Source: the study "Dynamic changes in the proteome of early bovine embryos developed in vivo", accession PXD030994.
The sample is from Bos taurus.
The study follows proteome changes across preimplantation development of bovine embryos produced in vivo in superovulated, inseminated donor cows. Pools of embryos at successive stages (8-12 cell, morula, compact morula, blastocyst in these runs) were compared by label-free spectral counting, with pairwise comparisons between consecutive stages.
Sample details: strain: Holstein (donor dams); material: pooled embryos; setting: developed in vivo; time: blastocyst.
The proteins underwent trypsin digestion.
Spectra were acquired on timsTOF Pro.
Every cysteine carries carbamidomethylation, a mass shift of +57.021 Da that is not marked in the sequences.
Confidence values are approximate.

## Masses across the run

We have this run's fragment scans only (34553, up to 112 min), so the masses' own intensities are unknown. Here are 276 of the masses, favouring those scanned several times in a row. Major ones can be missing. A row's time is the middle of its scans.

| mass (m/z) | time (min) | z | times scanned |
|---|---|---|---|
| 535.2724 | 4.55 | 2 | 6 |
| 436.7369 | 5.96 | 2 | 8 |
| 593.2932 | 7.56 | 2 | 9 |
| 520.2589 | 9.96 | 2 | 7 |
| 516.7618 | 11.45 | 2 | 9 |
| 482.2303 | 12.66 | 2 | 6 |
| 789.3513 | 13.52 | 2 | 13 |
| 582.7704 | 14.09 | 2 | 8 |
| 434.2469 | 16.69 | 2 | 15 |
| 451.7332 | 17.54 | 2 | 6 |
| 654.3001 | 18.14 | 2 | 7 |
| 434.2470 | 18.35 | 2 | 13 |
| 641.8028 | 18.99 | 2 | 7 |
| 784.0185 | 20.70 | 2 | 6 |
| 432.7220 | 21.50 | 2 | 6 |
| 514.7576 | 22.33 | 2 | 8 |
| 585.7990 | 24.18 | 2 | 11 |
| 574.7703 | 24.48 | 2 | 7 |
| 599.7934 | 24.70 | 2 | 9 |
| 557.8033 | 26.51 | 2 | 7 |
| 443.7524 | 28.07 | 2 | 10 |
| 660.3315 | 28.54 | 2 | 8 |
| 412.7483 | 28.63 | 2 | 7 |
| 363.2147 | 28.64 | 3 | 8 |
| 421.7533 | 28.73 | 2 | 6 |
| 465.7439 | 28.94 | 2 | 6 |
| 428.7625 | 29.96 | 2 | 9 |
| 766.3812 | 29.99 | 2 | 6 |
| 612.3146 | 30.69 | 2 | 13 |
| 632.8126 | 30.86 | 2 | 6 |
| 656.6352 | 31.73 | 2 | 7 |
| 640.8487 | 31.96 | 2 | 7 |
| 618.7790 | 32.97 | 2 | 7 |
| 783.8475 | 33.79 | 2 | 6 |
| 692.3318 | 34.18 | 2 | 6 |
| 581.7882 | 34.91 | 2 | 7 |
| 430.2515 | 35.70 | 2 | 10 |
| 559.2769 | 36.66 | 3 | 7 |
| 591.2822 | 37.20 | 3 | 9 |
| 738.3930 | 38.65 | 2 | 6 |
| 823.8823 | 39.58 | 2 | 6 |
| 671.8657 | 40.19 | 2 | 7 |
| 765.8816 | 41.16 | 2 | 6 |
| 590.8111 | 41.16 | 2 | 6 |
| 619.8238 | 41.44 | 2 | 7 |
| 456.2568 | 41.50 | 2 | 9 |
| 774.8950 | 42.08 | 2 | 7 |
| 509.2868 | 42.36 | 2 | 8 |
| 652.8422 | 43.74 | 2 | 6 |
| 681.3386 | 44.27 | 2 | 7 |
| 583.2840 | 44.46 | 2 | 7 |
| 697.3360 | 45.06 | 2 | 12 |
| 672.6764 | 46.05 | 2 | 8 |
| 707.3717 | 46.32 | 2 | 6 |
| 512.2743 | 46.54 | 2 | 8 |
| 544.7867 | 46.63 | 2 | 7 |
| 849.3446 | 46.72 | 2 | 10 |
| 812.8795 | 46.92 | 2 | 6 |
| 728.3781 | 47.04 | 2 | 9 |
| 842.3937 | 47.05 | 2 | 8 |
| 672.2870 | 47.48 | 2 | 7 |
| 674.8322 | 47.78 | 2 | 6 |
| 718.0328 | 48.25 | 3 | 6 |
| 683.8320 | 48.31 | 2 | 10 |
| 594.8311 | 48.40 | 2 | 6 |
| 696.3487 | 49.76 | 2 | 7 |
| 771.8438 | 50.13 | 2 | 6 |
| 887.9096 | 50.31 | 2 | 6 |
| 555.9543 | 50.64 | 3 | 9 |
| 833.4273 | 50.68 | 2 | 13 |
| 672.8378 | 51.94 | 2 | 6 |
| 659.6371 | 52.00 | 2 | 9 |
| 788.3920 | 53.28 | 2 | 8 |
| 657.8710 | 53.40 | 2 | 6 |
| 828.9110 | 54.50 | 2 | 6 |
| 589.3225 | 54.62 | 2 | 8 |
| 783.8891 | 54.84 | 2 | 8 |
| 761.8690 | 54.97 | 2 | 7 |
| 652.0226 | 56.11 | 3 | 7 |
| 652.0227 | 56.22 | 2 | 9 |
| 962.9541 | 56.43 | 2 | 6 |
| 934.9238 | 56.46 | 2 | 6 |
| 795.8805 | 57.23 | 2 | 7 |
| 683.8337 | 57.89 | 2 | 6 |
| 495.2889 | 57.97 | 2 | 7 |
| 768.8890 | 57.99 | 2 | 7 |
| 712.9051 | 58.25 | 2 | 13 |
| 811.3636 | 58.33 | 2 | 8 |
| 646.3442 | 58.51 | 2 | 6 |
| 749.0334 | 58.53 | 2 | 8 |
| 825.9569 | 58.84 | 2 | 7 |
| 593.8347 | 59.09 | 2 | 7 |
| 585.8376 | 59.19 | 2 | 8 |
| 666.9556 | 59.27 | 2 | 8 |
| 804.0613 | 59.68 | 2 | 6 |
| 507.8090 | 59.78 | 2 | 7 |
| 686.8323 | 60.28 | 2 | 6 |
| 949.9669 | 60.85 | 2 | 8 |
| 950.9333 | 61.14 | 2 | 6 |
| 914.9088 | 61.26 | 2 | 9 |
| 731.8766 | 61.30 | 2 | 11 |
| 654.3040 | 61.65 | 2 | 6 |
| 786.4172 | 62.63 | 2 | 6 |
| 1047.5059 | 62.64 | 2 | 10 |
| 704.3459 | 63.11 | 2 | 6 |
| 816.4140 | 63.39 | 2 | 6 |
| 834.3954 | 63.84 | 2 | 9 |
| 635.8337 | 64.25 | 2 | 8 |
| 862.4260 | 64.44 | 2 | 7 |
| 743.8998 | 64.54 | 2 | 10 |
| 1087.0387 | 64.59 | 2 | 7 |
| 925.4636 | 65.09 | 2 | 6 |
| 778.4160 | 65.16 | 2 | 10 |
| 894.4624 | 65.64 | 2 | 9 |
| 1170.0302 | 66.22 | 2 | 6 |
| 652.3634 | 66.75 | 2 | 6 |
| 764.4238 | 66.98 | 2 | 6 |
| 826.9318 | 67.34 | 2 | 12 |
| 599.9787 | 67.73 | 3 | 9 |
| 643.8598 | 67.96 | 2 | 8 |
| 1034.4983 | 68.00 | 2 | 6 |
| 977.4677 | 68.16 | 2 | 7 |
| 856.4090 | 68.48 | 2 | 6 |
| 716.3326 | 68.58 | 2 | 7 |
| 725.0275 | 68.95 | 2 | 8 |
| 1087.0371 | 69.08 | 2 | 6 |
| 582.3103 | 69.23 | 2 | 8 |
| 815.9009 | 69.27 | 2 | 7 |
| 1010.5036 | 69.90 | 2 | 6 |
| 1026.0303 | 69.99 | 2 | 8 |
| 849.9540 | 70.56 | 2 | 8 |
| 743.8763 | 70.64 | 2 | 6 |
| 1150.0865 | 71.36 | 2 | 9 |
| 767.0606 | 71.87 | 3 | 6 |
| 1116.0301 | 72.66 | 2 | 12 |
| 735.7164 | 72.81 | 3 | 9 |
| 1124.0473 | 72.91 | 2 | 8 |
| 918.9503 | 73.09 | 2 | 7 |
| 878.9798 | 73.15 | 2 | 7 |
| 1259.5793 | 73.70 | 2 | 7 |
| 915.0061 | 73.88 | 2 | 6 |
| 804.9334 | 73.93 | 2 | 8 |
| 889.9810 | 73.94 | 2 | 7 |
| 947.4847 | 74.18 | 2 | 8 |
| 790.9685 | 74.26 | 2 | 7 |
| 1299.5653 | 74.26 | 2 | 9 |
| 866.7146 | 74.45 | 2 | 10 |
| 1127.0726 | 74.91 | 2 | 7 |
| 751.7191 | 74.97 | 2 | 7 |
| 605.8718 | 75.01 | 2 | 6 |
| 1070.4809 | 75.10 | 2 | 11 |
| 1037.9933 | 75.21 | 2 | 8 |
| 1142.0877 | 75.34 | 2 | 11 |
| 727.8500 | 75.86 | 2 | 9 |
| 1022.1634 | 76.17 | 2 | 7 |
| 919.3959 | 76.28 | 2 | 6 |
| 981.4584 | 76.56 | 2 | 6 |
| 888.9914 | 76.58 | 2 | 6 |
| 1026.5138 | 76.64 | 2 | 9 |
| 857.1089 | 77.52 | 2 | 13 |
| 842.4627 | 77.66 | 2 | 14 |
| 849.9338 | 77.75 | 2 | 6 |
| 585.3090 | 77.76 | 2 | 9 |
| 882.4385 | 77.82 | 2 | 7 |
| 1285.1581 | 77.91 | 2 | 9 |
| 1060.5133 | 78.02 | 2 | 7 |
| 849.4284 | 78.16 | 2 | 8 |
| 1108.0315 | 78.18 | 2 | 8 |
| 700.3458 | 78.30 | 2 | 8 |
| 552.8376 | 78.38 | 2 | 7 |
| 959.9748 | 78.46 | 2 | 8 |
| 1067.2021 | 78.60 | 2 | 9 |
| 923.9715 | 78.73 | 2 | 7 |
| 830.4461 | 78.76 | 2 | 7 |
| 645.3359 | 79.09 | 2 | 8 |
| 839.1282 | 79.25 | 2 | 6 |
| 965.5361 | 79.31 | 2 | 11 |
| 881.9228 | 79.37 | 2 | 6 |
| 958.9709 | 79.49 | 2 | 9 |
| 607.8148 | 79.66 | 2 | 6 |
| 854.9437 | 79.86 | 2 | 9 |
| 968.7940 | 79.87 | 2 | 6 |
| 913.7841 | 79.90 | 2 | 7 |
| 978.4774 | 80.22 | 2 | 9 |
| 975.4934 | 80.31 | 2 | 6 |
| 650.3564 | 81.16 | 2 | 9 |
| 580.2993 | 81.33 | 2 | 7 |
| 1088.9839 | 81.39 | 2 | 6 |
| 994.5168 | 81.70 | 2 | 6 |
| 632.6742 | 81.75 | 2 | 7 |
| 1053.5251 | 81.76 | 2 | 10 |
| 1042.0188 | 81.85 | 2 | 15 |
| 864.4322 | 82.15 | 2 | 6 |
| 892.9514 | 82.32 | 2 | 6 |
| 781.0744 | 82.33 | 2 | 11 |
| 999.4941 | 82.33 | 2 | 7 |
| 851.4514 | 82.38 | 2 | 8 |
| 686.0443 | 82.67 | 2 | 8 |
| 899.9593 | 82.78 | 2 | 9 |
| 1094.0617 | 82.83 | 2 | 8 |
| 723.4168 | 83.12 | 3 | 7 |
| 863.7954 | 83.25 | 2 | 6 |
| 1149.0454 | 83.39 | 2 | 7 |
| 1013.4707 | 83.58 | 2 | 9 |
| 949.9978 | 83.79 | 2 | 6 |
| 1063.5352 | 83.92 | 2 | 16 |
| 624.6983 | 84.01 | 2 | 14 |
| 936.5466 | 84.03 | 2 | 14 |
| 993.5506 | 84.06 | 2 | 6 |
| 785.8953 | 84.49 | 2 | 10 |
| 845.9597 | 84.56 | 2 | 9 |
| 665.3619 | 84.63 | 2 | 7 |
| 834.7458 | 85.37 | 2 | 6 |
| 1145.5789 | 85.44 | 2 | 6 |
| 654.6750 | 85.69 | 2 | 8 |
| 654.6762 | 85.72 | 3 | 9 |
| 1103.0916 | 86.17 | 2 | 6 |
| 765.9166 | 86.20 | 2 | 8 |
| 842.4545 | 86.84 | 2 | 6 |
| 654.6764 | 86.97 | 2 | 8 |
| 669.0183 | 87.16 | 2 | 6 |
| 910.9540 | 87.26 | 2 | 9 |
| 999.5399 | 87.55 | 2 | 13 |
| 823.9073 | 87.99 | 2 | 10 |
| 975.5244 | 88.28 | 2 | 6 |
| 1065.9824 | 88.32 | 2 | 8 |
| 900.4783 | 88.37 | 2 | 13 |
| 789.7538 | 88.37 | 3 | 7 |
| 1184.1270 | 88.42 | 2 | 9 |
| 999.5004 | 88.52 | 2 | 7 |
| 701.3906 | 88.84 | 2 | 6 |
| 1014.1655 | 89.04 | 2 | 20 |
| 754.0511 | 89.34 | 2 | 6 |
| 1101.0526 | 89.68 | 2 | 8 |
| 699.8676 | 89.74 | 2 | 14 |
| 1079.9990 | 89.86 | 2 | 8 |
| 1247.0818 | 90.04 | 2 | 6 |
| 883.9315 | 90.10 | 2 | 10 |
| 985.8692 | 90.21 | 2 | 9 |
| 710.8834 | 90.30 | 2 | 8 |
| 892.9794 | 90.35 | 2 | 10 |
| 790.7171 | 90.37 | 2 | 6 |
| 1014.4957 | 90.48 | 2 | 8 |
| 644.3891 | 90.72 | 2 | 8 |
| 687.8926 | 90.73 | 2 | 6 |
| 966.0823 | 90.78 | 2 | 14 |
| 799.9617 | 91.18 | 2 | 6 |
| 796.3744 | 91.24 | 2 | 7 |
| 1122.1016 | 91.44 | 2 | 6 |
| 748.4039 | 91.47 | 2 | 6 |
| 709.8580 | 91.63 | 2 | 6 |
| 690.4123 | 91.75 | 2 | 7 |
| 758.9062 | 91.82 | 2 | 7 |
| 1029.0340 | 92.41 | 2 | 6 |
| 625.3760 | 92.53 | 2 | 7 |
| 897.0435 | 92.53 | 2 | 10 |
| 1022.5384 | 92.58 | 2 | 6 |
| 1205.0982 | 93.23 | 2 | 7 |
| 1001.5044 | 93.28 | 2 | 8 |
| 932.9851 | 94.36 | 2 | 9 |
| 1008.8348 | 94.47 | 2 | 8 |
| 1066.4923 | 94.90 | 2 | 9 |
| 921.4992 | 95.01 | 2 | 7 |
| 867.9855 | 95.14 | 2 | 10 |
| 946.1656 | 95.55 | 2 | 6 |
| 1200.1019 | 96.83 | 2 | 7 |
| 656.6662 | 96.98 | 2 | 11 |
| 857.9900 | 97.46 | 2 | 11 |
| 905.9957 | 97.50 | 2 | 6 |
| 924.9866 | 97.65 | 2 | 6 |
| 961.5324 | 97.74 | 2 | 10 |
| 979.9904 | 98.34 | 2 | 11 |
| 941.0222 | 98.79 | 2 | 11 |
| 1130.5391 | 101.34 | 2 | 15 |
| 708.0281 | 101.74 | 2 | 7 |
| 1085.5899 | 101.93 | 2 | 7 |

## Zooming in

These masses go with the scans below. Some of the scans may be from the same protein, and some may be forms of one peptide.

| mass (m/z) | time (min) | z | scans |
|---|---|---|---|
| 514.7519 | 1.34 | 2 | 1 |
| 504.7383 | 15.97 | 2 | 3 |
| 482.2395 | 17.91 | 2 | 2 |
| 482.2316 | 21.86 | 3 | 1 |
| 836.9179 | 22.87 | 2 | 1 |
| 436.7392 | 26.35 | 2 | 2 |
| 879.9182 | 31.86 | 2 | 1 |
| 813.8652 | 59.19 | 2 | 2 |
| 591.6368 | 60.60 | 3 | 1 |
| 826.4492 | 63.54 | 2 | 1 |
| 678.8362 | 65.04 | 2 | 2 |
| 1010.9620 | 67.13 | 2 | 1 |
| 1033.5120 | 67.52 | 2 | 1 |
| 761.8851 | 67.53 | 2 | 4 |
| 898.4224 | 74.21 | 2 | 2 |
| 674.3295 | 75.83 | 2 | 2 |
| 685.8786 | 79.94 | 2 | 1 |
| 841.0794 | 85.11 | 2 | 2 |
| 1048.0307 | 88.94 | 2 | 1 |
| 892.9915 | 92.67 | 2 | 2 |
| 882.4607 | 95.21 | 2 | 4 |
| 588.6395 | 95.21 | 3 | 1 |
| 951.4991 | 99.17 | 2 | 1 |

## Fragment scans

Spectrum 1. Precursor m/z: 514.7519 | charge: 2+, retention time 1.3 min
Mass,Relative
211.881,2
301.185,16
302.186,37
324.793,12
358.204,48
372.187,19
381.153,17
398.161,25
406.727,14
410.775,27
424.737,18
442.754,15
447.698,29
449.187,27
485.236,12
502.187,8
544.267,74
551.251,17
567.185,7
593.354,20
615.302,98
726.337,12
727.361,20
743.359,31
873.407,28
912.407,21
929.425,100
Ranked matches:
  VGEQADAGPGK (confidence 0.99)
Source protein: Cell growth-regulating nucleolar protein (LYAR, A0AAA9RX06)
Fragment matches: 301.19 [y3] | 358.20 [y4] | 372.19 [y8(2+)] | 485.24 [b5] | 544.27 [y6] | 615.30 [y7] | 726.34 [y8-17] | 743.36 [y8] | 912.41 [y10-17] | 929.43 [y10]

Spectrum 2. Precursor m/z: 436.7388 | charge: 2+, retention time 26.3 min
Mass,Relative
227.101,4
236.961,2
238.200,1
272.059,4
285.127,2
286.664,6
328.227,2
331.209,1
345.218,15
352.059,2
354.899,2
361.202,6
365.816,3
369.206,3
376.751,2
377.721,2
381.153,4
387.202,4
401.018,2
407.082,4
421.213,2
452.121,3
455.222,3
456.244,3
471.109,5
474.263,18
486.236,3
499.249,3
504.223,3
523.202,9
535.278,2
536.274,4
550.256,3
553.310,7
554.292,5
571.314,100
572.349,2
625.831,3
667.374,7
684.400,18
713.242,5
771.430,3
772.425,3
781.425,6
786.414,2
Ranked matches:
  TSLPEGIR (confidence 0.90)
Source protein: Galectin (LGALS7, A0A3Q1MTP5)
Fragment matches: 227.10 [int(PE)] | 345.22 [y3] | 474.26 [y4] | 553.31 [y5-18] | 554.29 [y5-17] | 571.31 [y5] | 667.37 [y6-17] | 684.40 [y6] | 771.43 [y7]

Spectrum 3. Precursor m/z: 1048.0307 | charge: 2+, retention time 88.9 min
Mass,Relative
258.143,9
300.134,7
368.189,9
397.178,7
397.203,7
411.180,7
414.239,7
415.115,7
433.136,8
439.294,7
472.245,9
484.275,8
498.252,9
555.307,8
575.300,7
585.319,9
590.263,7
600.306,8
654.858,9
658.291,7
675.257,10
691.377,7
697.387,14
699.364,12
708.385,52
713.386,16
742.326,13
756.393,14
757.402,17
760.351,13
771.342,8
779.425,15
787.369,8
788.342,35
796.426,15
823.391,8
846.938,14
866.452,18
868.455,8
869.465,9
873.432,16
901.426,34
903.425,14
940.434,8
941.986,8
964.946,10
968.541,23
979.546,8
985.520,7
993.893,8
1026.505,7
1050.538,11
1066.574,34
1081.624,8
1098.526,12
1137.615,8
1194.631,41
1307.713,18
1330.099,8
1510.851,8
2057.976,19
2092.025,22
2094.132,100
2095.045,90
Ranked matches:
  ELMGEDILGASLSAPLTSYK (confidence 0.99)
Source protein: Leucine--tRNA ligase, cytoplasmic (LARS1, A0A3S5ZPT9)
Fragment matches: 397.20 [y3] | 433.14 [int(MGED)] | 498.25 [y4] | 675.26 [b6] | 708.39 [y6] | 760.35 [a7] | 779.43 [y7] | 788.34 [b7] | 866.45 [y8] | 873.43 [a8] | 901.43 [b8] | 940.43 [b9-18] | 979.55 [y9] | 1066.57 [y10] | 1137.62 [y11] | 1194.63 [y12] | 1307.71 [y13] | 2095.05 [parent]

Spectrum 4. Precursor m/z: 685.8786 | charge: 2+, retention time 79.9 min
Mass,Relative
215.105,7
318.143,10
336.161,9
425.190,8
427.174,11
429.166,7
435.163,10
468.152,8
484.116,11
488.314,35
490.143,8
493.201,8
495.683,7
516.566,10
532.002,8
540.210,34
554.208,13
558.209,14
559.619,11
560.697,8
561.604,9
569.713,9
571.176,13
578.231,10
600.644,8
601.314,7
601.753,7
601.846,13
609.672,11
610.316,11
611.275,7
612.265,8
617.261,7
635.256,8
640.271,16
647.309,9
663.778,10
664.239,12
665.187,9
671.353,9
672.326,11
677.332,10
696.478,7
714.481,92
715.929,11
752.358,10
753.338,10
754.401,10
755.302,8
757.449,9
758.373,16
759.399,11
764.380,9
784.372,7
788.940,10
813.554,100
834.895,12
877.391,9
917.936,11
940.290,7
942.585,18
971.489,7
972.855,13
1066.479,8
Ranked matches:
  ENGQEVLLSLIR (confidence 0.90)
Source protein: Chromodomain helicase DNA binding protein 2 (CHD2, A0AAA9T454)
Fragment matches: 429.17 [b4] | 488.31 [y4] | 558.21 [b5] | 696.48 [y6-18] | 714.48 [y6] | 752.36 [b7-18] | 753.34 [b7-17] | 813.55 [y7] | 942.59 [y8]

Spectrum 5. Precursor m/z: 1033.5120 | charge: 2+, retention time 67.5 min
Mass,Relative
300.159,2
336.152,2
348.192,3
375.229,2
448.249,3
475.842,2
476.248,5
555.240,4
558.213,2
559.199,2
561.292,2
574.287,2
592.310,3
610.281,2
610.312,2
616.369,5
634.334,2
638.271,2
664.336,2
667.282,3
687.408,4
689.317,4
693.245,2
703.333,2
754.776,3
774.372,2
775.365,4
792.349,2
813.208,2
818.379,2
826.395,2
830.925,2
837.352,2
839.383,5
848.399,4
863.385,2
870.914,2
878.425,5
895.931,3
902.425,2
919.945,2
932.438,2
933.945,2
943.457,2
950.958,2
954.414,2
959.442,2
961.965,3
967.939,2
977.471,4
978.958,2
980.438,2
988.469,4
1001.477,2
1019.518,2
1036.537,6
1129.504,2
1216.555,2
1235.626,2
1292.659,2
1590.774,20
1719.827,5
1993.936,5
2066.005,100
Ranked matches:
  ISFQPNSGAQGEYAGLASIR (confidence 0.99)
Source protein: Glycine cleavage system P protein (GLDC, E1BJQ1)
Fragment matches: 348.19 [b3] | 375.23 [y3] | 448.25 [a4] | 476.25 [b4] | 574.29 [y11-17(2+)] | 616.37 [y6] | 687.41 [y7] | 774.37 [b7] | 902.43 [b9] | 1019.52 [y10-17] | 1036.54 [y10] | 1216.56 [b12] | 1235.63 [y12] | 1292.66 [y13] | 1590.77 [y16] | 2066.01 [parent]

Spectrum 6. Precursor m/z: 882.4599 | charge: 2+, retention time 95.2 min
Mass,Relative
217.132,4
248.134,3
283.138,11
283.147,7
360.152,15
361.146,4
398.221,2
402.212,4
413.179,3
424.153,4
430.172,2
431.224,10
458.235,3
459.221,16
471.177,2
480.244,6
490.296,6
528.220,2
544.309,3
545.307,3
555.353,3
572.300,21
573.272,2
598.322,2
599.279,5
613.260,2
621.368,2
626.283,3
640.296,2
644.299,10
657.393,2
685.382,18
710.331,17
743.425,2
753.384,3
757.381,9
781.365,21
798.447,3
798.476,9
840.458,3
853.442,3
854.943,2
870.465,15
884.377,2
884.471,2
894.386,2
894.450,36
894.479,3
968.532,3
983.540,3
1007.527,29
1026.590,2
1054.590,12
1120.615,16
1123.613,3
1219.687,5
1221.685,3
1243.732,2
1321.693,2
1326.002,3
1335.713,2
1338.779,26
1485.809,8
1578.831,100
Ranked matches:
  GQPFDVLLIATEEGFK (confidence 0.99)
Source protein: Galectin (LGALS7, A0A3Q1MTP5)
Fragment matches: 283.14 [b3] | 360.15 [int(PFD)] | 413.18 [b4-17] | 459.22 [int(PFDV)] | 480.24 [y4] | 572.30 [int(PFDVL)] | 626.28 [b6-18] | 644.30 [b6] | 685.38 [int(PFDVLL)] | 710.33 [y6] | 757.38 [b7] | 781.37 [y7] | 853.44 [b8-17] | 870.47 [b8] | 894.45 [y8] | 983.54 [b9] | 1007.53 [y9] | 1026.59 [a10] | 1054.59 [b10] | 1120.62 [y10] | 1219.69 [y11] | 1578.83 [y14]

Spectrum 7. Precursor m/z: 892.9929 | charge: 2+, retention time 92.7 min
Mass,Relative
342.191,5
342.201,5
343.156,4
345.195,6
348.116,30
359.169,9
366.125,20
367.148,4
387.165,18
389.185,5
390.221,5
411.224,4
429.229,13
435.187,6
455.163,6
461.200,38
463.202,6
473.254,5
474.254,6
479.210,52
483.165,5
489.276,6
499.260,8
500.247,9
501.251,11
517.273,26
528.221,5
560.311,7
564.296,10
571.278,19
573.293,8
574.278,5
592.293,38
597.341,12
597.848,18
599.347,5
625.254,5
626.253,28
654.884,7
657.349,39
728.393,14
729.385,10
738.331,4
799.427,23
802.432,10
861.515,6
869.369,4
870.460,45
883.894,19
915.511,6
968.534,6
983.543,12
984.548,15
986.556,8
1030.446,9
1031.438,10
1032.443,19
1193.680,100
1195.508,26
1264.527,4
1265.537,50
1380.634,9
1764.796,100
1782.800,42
Ranked matches:
  DYSLLPLLAAAPQVGEK (confidence 0.99)
Source protein: Coilin (COIL, F1MEL4)
Fragment matches: 348.12 [b3-18] | 366.13 [b3] | 461.20 [b4-18] | 479.21 [b4] | 560.31 [y5] | 564.30 [a5] | 574.28 [b5-18] | 592.29 [b5] | 597.34 [y12(2+)] | 657.35 [y6] | 728.39 [y7] | 799.43 [y8] | 802.43 [b7] | 870.46 [y9] | 915.51 [b8] | 968.53 [b9-18] | 983.54 [y10] | 986.56 [b9] | 1193.68 [y12]

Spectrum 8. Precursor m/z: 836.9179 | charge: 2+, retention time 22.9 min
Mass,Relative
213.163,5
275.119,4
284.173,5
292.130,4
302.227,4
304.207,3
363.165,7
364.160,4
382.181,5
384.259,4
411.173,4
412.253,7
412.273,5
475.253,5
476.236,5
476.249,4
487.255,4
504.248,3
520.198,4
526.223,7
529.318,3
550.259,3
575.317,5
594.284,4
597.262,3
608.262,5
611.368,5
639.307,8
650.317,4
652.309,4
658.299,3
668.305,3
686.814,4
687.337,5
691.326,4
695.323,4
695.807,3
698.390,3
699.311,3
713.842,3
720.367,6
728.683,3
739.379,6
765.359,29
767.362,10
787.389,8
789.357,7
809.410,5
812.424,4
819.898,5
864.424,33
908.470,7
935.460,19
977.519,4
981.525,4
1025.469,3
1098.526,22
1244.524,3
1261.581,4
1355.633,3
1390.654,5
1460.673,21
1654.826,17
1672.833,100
Ranked matches:
  VLAQYYAVTNEHHK (confidence 0.99)
Source protein: Cell growth-regulating nucleolar protein (LYAR, A0AAA9RX06)
Fragment matches: 213.16 [b2] | 284.17 [y2] | 363.17 [int(AQY)] | 384.26 [a4] | 412.25 [b4] | 476.25 [int(LAQY)] | 526.22 [int(AQYY)] | 550.26 [y4] | 575.32 [b5] | 686.81 [y11-17(2+)] | 695.32 [y11(2+)] | 720.37 [b6-18] | 765.36 [y6] | 787.39 [y13(2+)] | 809.41 [b7] | 864.42 [y7] | 908.47 [b8] | 935.46 [y8] | 1098.53 [y9] | 1261.58 [y10] | 1460.67 [y12] | 1672.83 [parent]

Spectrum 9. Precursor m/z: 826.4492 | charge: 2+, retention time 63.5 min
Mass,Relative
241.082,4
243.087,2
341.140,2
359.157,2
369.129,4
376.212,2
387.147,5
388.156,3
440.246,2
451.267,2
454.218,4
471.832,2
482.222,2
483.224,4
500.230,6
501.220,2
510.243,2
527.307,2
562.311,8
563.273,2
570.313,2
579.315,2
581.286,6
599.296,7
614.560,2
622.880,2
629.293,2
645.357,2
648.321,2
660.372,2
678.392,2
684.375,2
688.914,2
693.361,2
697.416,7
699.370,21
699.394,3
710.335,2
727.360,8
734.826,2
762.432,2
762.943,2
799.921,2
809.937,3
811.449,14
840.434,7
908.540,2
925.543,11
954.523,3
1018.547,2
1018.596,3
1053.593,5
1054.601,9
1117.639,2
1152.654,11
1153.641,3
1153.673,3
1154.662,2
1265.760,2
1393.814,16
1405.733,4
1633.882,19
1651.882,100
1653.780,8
Ranked matches:
  EEQIVQLLHSVQTK (confidence 0.99)
Source protein: ATP-dependent DNA/RNA helicase DHX36 (DHX36, Q05B79)
Fragment matches: 241.08 [b2-18] | 359.16 [a3] | 376.21 [y3] | 387.15 [b3] | 482.22 [b4-18] | 500.23 [b4] | 527.31 [y9(2+)] | 562.31 [y5] | 581.29 [b5-18] | 599.30 [b5] | 697.42 [y12(2+)] | 699.37 [y6] | 710.34 [b6-17] | 727.36 [b6] | 840.43 [b7] | 925.54 [y8] | 1053.59 [y9] | 1152.65 [y10] | 1265.76 [y11] | 1393.81 [y12] | 1651.88 [parent]

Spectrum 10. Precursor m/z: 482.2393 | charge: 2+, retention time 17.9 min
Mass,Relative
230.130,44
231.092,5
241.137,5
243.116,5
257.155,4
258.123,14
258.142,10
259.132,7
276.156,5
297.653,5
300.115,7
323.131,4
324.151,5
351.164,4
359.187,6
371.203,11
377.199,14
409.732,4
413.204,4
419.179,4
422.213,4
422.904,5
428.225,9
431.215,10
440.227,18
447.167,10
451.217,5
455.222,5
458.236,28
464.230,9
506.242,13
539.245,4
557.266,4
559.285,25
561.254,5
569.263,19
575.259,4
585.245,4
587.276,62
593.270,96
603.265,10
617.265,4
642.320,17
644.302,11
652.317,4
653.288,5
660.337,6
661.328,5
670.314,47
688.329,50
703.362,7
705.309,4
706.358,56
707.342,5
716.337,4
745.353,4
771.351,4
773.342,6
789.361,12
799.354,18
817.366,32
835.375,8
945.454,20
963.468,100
Ranked matches: no reliable match

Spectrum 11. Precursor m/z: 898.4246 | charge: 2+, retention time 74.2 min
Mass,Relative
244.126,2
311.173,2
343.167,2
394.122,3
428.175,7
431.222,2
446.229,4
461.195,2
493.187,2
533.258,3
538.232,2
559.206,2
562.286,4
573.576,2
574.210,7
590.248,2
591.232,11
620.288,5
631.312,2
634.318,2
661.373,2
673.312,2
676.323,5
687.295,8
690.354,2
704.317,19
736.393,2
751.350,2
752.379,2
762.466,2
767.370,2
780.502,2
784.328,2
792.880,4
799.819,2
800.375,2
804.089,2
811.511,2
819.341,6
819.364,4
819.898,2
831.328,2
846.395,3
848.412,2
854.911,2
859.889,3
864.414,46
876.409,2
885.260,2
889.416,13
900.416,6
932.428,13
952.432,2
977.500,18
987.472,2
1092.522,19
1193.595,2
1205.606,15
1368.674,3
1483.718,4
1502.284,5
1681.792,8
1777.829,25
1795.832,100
Ranked matches:
  NPTDYIDLPFSSSPSR (confidence 0.99)
Source protein: Sorbin and SH3 domain containing 1 (SORBS1, A0A3Q1LRD5)
Fragment matches: 428.18 [b4] | 446.23 [y4] | 533.26 [y5] | 574.21 [b5-17] | 591.23 [b5] | 620.29 [y6] | 676.32 [y12-17(2+)] | 687.30 [b6-17] | 704.32 [b6] | 767.37 [y7] | 792.88 [y14(2+)] | 819.34 [b7] | 846.40 [y8-18] | 864.41 [y8] | 889.42 [parent-18(2+)] | 932.43 [b8] | 977.50 [y9] | 1092.52 [y10] | 1205.61 [y11] | 1368.67 [y12] | 1483.72 [y13] | 1681.79 [y15] | 1795.83 [parent]

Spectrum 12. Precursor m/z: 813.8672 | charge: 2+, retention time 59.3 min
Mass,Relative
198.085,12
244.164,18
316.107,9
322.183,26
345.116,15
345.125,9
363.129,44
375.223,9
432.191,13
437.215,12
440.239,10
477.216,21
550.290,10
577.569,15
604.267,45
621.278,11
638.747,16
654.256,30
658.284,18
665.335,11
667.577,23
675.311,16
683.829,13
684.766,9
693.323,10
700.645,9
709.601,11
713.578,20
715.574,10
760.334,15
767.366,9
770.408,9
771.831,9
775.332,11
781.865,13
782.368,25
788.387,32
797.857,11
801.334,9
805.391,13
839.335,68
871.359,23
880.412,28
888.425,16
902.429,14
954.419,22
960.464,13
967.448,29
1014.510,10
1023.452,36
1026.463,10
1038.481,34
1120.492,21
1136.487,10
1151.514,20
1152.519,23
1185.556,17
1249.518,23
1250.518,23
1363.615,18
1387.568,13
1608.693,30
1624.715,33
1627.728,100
Ranked matches:
  M(+15.99)NTLQAIW(+31.99)MMDPK (confidence 0.50)
  M(+15.99)NTLQAIWMM(+31.99)DPK (confidence 0.15)
  M(+15.99)NTLQAIWM(+31.99)MDPK (confidence 0.15)
Too few site-determining ions to place the modification firmly.
Source protein: Heat shock protein 75 kDa, mitochondrial (TRAP1, Q2TBI4), if the peptide is right
Fragment matches (top candidate): 198.09 [b2-64] | 244.16 [y2] | 345.13 [b3-18] | 363.13 [b3] | 604.27 [b5] | 621.28 [y5] | 658.28 [b6-17] | 675.31 [b6] | 781.87 [parent-64(2+)] | 788.39 [b7] | 839.34 [y6] | 1023.45 [y8] | 1120.49 [b9-17] | 1151.51 [y9] | 1152.52 [y9 13C] | 1250.52 [b10-18]

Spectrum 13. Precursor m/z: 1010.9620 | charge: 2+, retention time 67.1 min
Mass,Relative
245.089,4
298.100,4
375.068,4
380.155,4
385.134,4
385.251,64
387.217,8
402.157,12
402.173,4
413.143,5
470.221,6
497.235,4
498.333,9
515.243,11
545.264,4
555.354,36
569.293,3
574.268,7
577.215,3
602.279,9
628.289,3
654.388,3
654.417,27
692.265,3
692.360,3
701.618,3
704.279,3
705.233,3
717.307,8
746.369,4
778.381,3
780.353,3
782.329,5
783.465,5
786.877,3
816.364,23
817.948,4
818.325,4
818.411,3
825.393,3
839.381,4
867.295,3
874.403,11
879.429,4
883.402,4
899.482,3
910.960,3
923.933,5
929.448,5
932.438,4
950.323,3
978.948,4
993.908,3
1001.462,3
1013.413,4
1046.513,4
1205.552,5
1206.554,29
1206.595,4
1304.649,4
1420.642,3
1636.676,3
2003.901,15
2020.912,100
Ranked matches:
  SAQDLSDVCM(+15.99)DEVGIPLR (confidence 0.99)
Source protein: Sorbin and SH3 domain containing 1 (SORBS1, A0A3Q1LRD5)
Fragment matches: 385.13 [b4-17] | 385.25 [y3] | 402.16 [b4] | 497.24 [b5-18] | 498.33 [y4] | 515.24 [b5] | 555.35 [y5] | 602.28 [b6] | 654.42 [y6] | 717.31 [b7] | 783.47 [y7] | 816.36 [b8] | 1205.55 [y10] | 1636.68 [b15] | 2020.91 [parent]

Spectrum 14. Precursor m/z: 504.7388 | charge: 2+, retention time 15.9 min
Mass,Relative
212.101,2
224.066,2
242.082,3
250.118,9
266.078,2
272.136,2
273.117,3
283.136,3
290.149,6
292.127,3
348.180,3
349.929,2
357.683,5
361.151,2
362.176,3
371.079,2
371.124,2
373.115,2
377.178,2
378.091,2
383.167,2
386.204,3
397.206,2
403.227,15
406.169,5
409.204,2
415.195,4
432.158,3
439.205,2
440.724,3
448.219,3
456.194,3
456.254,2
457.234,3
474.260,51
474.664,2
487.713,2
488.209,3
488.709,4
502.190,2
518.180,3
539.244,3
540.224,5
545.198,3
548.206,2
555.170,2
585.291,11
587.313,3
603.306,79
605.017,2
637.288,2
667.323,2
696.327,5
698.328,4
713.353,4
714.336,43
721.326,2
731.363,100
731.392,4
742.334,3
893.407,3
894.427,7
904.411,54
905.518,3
Ranked matches:
  NYQEALDR (confidence 0.99)
Source protein: Transducin-like enhancer protein 6 (TLE6, A0AAA9ST08)
Fragment matches: 250.12 [a2] | 272.14 [y2-18] | 273.12 [y2-17] | 292.13 [int(YQ)] | 386.20 [y3-17] | 403.23 [y3] | 406.17 [b3] | 439.21 [y7-17(2+)] | 456.25 [y4-18] | 457.23 [y4-17] | 474.26 [y4] | 518.18 [b4-17] | 585.29 [y5-18] | 603.31 [y5] | 713.35 [y6-18] | 714.34 [y6-17] | 731.36 [y6] | 894.43 [y7]

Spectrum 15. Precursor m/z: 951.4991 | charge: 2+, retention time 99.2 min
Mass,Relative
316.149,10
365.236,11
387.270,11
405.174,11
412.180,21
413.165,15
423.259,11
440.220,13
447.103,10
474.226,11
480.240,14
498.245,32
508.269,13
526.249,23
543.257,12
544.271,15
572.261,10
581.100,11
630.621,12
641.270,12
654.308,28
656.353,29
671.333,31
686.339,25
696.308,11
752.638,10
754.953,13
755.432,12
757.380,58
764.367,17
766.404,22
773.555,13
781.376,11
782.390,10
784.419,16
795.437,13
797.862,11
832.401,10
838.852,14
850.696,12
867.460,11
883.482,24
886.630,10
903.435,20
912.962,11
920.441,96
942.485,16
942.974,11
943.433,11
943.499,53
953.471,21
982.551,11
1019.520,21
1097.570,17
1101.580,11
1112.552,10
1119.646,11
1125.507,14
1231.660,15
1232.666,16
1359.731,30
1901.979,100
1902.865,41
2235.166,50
Ranked matches:
  QVSDLQLVVYAFTSFGK (confidence 0.90)
Source protein: Peroxisomal carnitine O-octanoyltransferase (CROT, O19094)
Fragment matches: 316.15 [int(SDL)] | 412.18 [b4-18] | 413.17 [b4-17] | 526.25 [b5-17] | 654.31 [b6-17] | 671.33 [b6] | 686.34 [y6] | 757.38 [y7] | 766.40 [b7-18] | 784.42 [b7] | 883.48 [b8] | 903.44 [y8-17] | 920.44 [y8] | 942.49 [parent-18(2+)] | 942.97 [parent-17(2+)] | 982.55 [b9] | 1019.52 [y9] | 1101.58 [y10-17] | 1231.66 [y11] | 1232.67 [y11 13C] | 1359.73 [y12] | 1901.98 [parent]

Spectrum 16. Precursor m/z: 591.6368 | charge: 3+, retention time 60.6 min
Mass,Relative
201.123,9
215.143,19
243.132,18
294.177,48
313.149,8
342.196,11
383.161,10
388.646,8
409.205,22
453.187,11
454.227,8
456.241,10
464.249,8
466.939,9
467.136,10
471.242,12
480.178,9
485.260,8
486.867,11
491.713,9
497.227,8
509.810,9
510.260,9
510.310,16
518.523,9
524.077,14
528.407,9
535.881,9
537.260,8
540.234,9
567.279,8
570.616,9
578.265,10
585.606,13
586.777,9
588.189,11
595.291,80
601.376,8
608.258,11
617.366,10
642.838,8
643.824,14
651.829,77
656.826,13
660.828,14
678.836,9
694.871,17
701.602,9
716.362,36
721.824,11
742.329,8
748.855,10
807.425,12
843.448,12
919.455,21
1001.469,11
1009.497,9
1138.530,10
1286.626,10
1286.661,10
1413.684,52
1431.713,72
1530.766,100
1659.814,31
Ranked matches:
  ELVEDLRAALQSSDAR (confidence 0.50)
Source protein: EF-hand and coiled-coil domain-containing protein 1 (EFCC1, P0CG25), if the peptide is right
Fragment matches: 215.14 [a2] | 243.13 [b2] | 342.20 [b3] | 471.24 [b4] | 642.84 [y12-18(2+)] | 651.83 [y12(2+)] | 716.36 [y13(2+)] | 1413.68 [y13-18] | 1431.71 [y13] | 1530.77 [y14]

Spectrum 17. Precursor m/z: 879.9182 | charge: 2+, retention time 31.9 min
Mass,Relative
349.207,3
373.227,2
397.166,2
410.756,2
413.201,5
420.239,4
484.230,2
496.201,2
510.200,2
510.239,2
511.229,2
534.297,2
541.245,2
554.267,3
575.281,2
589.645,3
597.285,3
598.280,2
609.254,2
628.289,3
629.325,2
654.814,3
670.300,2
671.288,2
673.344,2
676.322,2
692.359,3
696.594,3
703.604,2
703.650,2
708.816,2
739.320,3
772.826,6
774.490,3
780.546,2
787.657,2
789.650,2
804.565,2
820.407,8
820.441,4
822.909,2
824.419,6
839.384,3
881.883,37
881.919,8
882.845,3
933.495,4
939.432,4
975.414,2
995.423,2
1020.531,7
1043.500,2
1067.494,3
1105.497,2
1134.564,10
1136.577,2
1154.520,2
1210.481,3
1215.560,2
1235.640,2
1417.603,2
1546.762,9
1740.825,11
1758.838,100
Ranked matches:
  DPPSEVNSIQSANATTK (confidence 0.99)
Source protein: RING1 and YY1 binding protein (RYBP, A0A3Q1LF83)
Fragment matches: 349.21 [y3] | 397.17 [b4] | 413.20 [int(PSEV)] | 420.24 [y4] | 534.30 [y5] | 673.34 [y13-17(2+)] | 692.36 [y7] | 739.32 [b7] | 820.41 [y8] | 933.50 [y9] | 939.43 [b9] | 1020.53 [y10] | 1067.49 [b10] | 1134.56 [y11] | 1154.52 [b11] | 1546.76 [y15] | 1758.84 [parent]

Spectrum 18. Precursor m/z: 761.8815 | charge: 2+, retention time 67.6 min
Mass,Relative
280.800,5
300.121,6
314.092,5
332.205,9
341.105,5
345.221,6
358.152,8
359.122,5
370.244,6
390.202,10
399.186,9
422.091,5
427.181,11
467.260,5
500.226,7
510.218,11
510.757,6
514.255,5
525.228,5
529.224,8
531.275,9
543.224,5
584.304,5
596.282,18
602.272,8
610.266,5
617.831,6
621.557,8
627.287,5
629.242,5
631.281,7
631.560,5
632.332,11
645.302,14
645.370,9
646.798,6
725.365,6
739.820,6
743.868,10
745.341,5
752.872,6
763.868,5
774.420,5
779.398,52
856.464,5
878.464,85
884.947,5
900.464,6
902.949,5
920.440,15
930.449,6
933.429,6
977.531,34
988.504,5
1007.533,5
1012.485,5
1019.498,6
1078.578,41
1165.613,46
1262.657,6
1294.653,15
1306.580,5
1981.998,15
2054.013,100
Ranked matches:
  LDESTVVFNTLER (confidence 0.99)
Source protein: Galectin (LGALS7, A0A3Q1MTP5)
Fragment matches: 390.20 [y6(2+)] | 427.18 [b4-18] | 531.28 [y9-17(2+)] | 627.29 [b6-18] | 632.33 [y5] | 645.30 [b6] | 752.87 [parent-18(2+)] | 779.40 [y6] | 878.46 [y7] | 977.53 [y8] | 1078.58 [y9] | 1165.61 [y10] | 1294.65 [y11]

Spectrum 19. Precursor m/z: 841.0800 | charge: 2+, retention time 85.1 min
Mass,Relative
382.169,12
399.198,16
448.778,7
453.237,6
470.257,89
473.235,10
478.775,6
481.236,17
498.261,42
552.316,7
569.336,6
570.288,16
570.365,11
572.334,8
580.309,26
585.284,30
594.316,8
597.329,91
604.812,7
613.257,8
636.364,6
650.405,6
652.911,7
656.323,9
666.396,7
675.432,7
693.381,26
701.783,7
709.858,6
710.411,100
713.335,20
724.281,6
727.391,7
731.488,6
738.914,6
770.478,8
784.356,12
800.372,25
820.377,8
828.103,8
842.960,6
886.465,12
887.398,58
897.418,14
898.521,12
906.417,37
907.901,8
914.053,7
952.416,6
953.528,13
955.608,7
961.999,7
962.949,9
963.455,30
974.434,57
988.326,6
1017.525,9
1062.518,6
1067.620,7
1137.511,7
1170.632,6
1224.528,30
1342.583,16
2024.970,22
Ranked matches: no confident match

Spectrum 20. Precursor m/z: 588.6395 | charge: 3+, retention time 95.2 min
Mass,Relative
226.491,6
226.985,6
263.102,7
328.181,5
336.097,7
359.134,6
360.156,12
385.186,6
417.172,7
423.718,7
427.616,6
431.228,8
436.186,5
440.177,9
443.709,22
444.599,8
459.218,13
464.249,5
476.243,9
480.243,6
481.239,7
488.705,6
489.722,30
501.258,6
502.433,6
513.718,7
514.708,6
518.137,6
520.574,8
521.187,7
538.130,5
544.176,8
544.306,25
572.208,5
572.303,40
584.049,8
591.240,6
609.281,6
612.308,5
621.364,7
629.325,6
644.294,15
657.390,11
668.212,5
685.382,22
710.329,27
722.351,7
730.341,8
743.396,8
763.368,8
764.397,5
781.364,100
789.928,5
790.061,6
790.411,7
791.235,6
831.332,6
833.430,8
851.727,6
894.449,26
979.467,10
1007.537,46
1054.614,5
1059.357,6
The same neutral mass as scan 6, in a different charge state and at about the same time. Shared peaks include scan 6's b6, b10, y4, y6, y7, y8 and y9.
Ranked matches:
  GQPFDVLLIATEEGFK (confidence 0.99)
Source protein: Galectin (LGALS7, A0A3Q1MTP5)
Fragment matches: 328.18 [int(DVL)] | 360.16 [int(PFD)] | 459.22 [int(PFDV)] | 480.24 [y4] | 572.30 [int(PFDVL)] | 609.28 [y5] | 644.29 [b6] | 685.38 [int(PFDVLL)] | 710.33 [y6] | 763.37 [y7-18] | 781.36 [y7] | 789.93 [y14(2+)] | 894.45 [y8] | 1007.54 [y9] | 1054.61 [b10]

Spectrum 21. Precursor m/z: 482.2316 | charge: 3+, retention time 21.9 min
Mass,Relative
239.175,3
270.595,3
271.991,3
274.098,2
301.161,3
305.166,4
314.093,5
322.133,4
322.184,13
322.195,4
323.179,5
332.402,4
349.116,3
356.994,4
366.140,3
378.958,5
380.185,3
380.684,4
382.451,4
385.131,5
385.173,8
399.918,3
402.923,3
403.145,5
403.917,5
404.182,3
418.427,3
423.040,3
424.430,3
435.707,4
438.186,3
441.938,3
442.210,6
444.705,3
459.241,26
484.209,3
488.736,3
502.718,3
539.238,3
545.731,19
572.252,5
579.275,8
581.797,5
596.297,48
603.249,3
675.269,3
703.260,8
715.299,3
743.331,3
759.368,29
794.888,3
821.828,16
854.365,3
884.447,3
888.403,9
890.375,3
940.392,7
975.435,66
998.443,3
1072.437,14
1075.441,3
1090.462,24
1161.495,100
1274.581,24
Ranked matches:
  AVIADSEYHHFR (confidence 0.99)
Source protein: Galectin (LGALS7, A0A3Q1MTP5)
Fragment matches: 274.10 [int(ADS)] | 322.18 [y2] | 380.19 [y5(2+)] | 403.15 [int(ADSE)] | 438.19 [int(YHH)] | 444.71 [y6(2+)] | 459.24 [y3] | 545.73 [y8(2+)] | 572.25 [y9-18(2+)] | 579.28 [y4-17] | 596.30 [y4] | 759.37 [y5] | 888.40 [y6] | 975.44 [y7] | 1090.46 [y8] | 1161.50 [y9] | 1274.58 [y10]

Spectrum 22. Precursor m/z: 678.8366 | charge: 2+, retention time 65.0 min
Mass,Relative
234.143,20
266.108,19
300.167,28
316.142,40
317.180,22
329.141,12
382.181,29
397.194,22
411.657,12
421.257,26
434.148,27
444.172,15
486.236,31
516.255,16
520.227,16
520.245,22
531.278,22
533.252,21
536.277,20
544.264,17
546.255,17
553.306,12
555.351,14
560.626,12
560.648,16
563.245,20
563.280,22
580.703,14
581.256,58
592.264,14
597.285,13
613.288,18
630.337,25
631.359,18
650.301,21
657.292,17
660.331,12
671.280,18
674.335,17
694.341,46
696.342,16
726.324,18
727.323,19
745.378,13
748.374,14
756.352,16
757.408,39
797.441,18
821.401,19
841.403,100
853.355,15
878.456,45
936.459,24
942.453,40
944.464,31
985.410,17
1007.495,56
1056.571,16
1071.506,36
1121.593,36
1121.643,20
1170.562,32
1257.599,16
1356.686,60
Ranked matches:
  VSVETFLEASM(+15.99)K (confidence 0.99)
Source protein: MAP7 domain containing 3 (A0AAA9RTL1)
Fragment matches: 317.18 [y3-64] | 516.26 [b5] | 563.25 [y5-18] | 581.26 [y5] | 630.34 [y6-64] | 694.34 [y6] | 841.40 [y7] | 878.46 [y8-64] | 942.45 [y8] | 1007.50 [y9-64] | 1071.51 [y9] | 1170.56 [y10] | 1257.60 [y11]

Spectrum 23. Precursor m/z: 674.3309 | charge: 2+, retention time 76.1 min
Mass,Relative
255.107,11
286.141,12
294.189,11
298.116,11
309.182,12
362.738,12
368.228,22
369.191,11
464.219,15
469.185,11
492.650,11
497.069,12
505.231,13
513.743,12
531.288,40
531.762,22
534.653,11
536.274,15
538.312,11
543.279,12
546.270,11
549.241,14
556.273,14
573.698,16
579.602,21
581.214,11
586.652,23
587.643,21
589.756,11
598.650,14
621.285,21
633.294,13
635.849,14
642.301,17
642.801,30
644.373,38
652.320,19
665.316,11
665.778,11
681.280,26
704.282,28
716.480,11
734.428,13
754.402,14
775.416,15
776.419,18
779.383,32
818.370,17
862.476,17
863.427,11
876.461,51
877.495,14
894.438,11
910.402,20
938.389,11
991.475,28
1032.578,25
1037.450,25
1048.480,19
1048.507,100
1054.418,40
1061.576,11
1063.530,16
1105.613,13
Ranked matches:
  ADIGDTMIYLVH (confidence 0.99)
Source protein: Leucine--tRNA ligase, cytoplasmic (LARS1, A0A3S5ZPT9)
Fragment matches: 286.14 [int(DIG)] | 368.23 [y3] | 531.29 [y4] | 644.37 [y5] | 704.28 [b7] | 775.42 [y6] | 876.46 [y7] | 991.48 [y8] | 1048.51 [y9]

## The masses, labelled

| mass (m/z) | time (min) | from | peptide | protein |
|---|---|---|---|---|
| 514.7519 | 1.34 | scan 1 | VGEQADAGPGK | LYAR |
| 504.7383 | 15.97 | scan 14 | NYQEALDR | TLE6 |
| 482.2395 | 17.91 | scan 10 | no label | - |
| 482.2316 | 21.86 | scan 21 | AVIADSEYHHFR | LGALS7 |
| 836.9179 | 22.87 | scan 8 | VLAQYYAVTNEHHK | LYAR |
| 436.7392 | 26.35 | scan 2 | TSLPEGIR | LGALS7 |
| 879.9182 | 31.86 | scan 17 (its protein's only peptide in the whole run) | DPPSEVNSIQSANATTK | RYBP (rests on one peptide) |
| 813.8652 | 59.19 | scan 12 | M(+15.99)NTLQAIW(+31.99)MMDPK (uncertain) | TRAP1, if the peptide is right |
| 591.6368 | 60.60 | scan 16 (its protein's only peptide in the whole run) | ELVEDLRAALQSSDAR (only a guess) | EFCC1, if the peptide is right (rests on one peptide) |
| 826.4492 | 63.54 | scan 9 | EEQIVQLLHSVQTK | DHX36 |
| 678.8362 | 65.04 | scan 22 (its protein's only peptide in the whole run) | VSVETFLEASM(+15.99)K | MAP7 domain containing 3 (A0AAA9RTL1) (rests on one peptide) |
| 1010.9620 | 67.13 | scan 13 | SAQDLSDVCM(+15.99)DEVGIPLR | SORBS1 |
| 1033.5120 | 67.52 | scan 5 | ISFQPNSGAQGEYAGLASIR | GLDC |
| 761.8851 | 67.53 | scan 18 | LDESTVVFNTLER | LGALS7 |
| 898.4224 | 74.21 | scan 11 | NPTDYIDLPFSSSPSR | SORBS1 |
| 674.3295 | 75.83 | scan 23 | ADIGDTMIYLVH | LARS1 |
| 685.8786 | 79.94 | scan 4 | ENGQEVLLSLIR | CHD2 |
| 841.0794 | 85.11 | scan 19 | no label | - |
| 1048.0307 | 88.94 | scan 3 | ELMGEDILGASLSAPLTSYK | LARS1 |
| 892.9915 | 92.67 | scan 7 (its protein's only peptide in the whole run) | DYSLLPLLAAAPQVGEK | COIL (rests on one peptide) |
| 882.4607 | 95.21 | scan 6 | GQPFDVLLIATEEGFK | LGALS7 |
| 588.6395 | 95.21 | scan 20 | GQPFDVLLIATEEGFK | LGALS7 |
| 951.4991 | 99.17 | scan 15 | QVSDLQLVVYAFTSFGK | CROT |

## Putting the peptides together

- Scans 1 and 8: 2 peptides of Cell growth-regulating nucleolar protein (LYAR, A0AAA9RX06). These scans cover residues 263-273 and 339-352 of its 387 residues.
- Scans 2, 6, 18, 20 and 21: 4 peptides of Galectin (LGALS7, A0A3Q1MTP5). These scans cover residues 71-78, 118-130 and 147-174 of its 199 residues.
- Scans 3 and 23: 2 peptides of Leucine--tRNA ligase, cytoplasmic (LARS1, A0A3S5ZPT9). These scans cover residues 351-370 and 1165-1176 of its 1176 residues.
- Scans 11 and 13: 2 peptides of Sorbin and SH3 domain containing 1 (SORBS1, A0A3Q1LRD5). These scans cover residues 206-223 and 1213-1228 of its 1613 residues.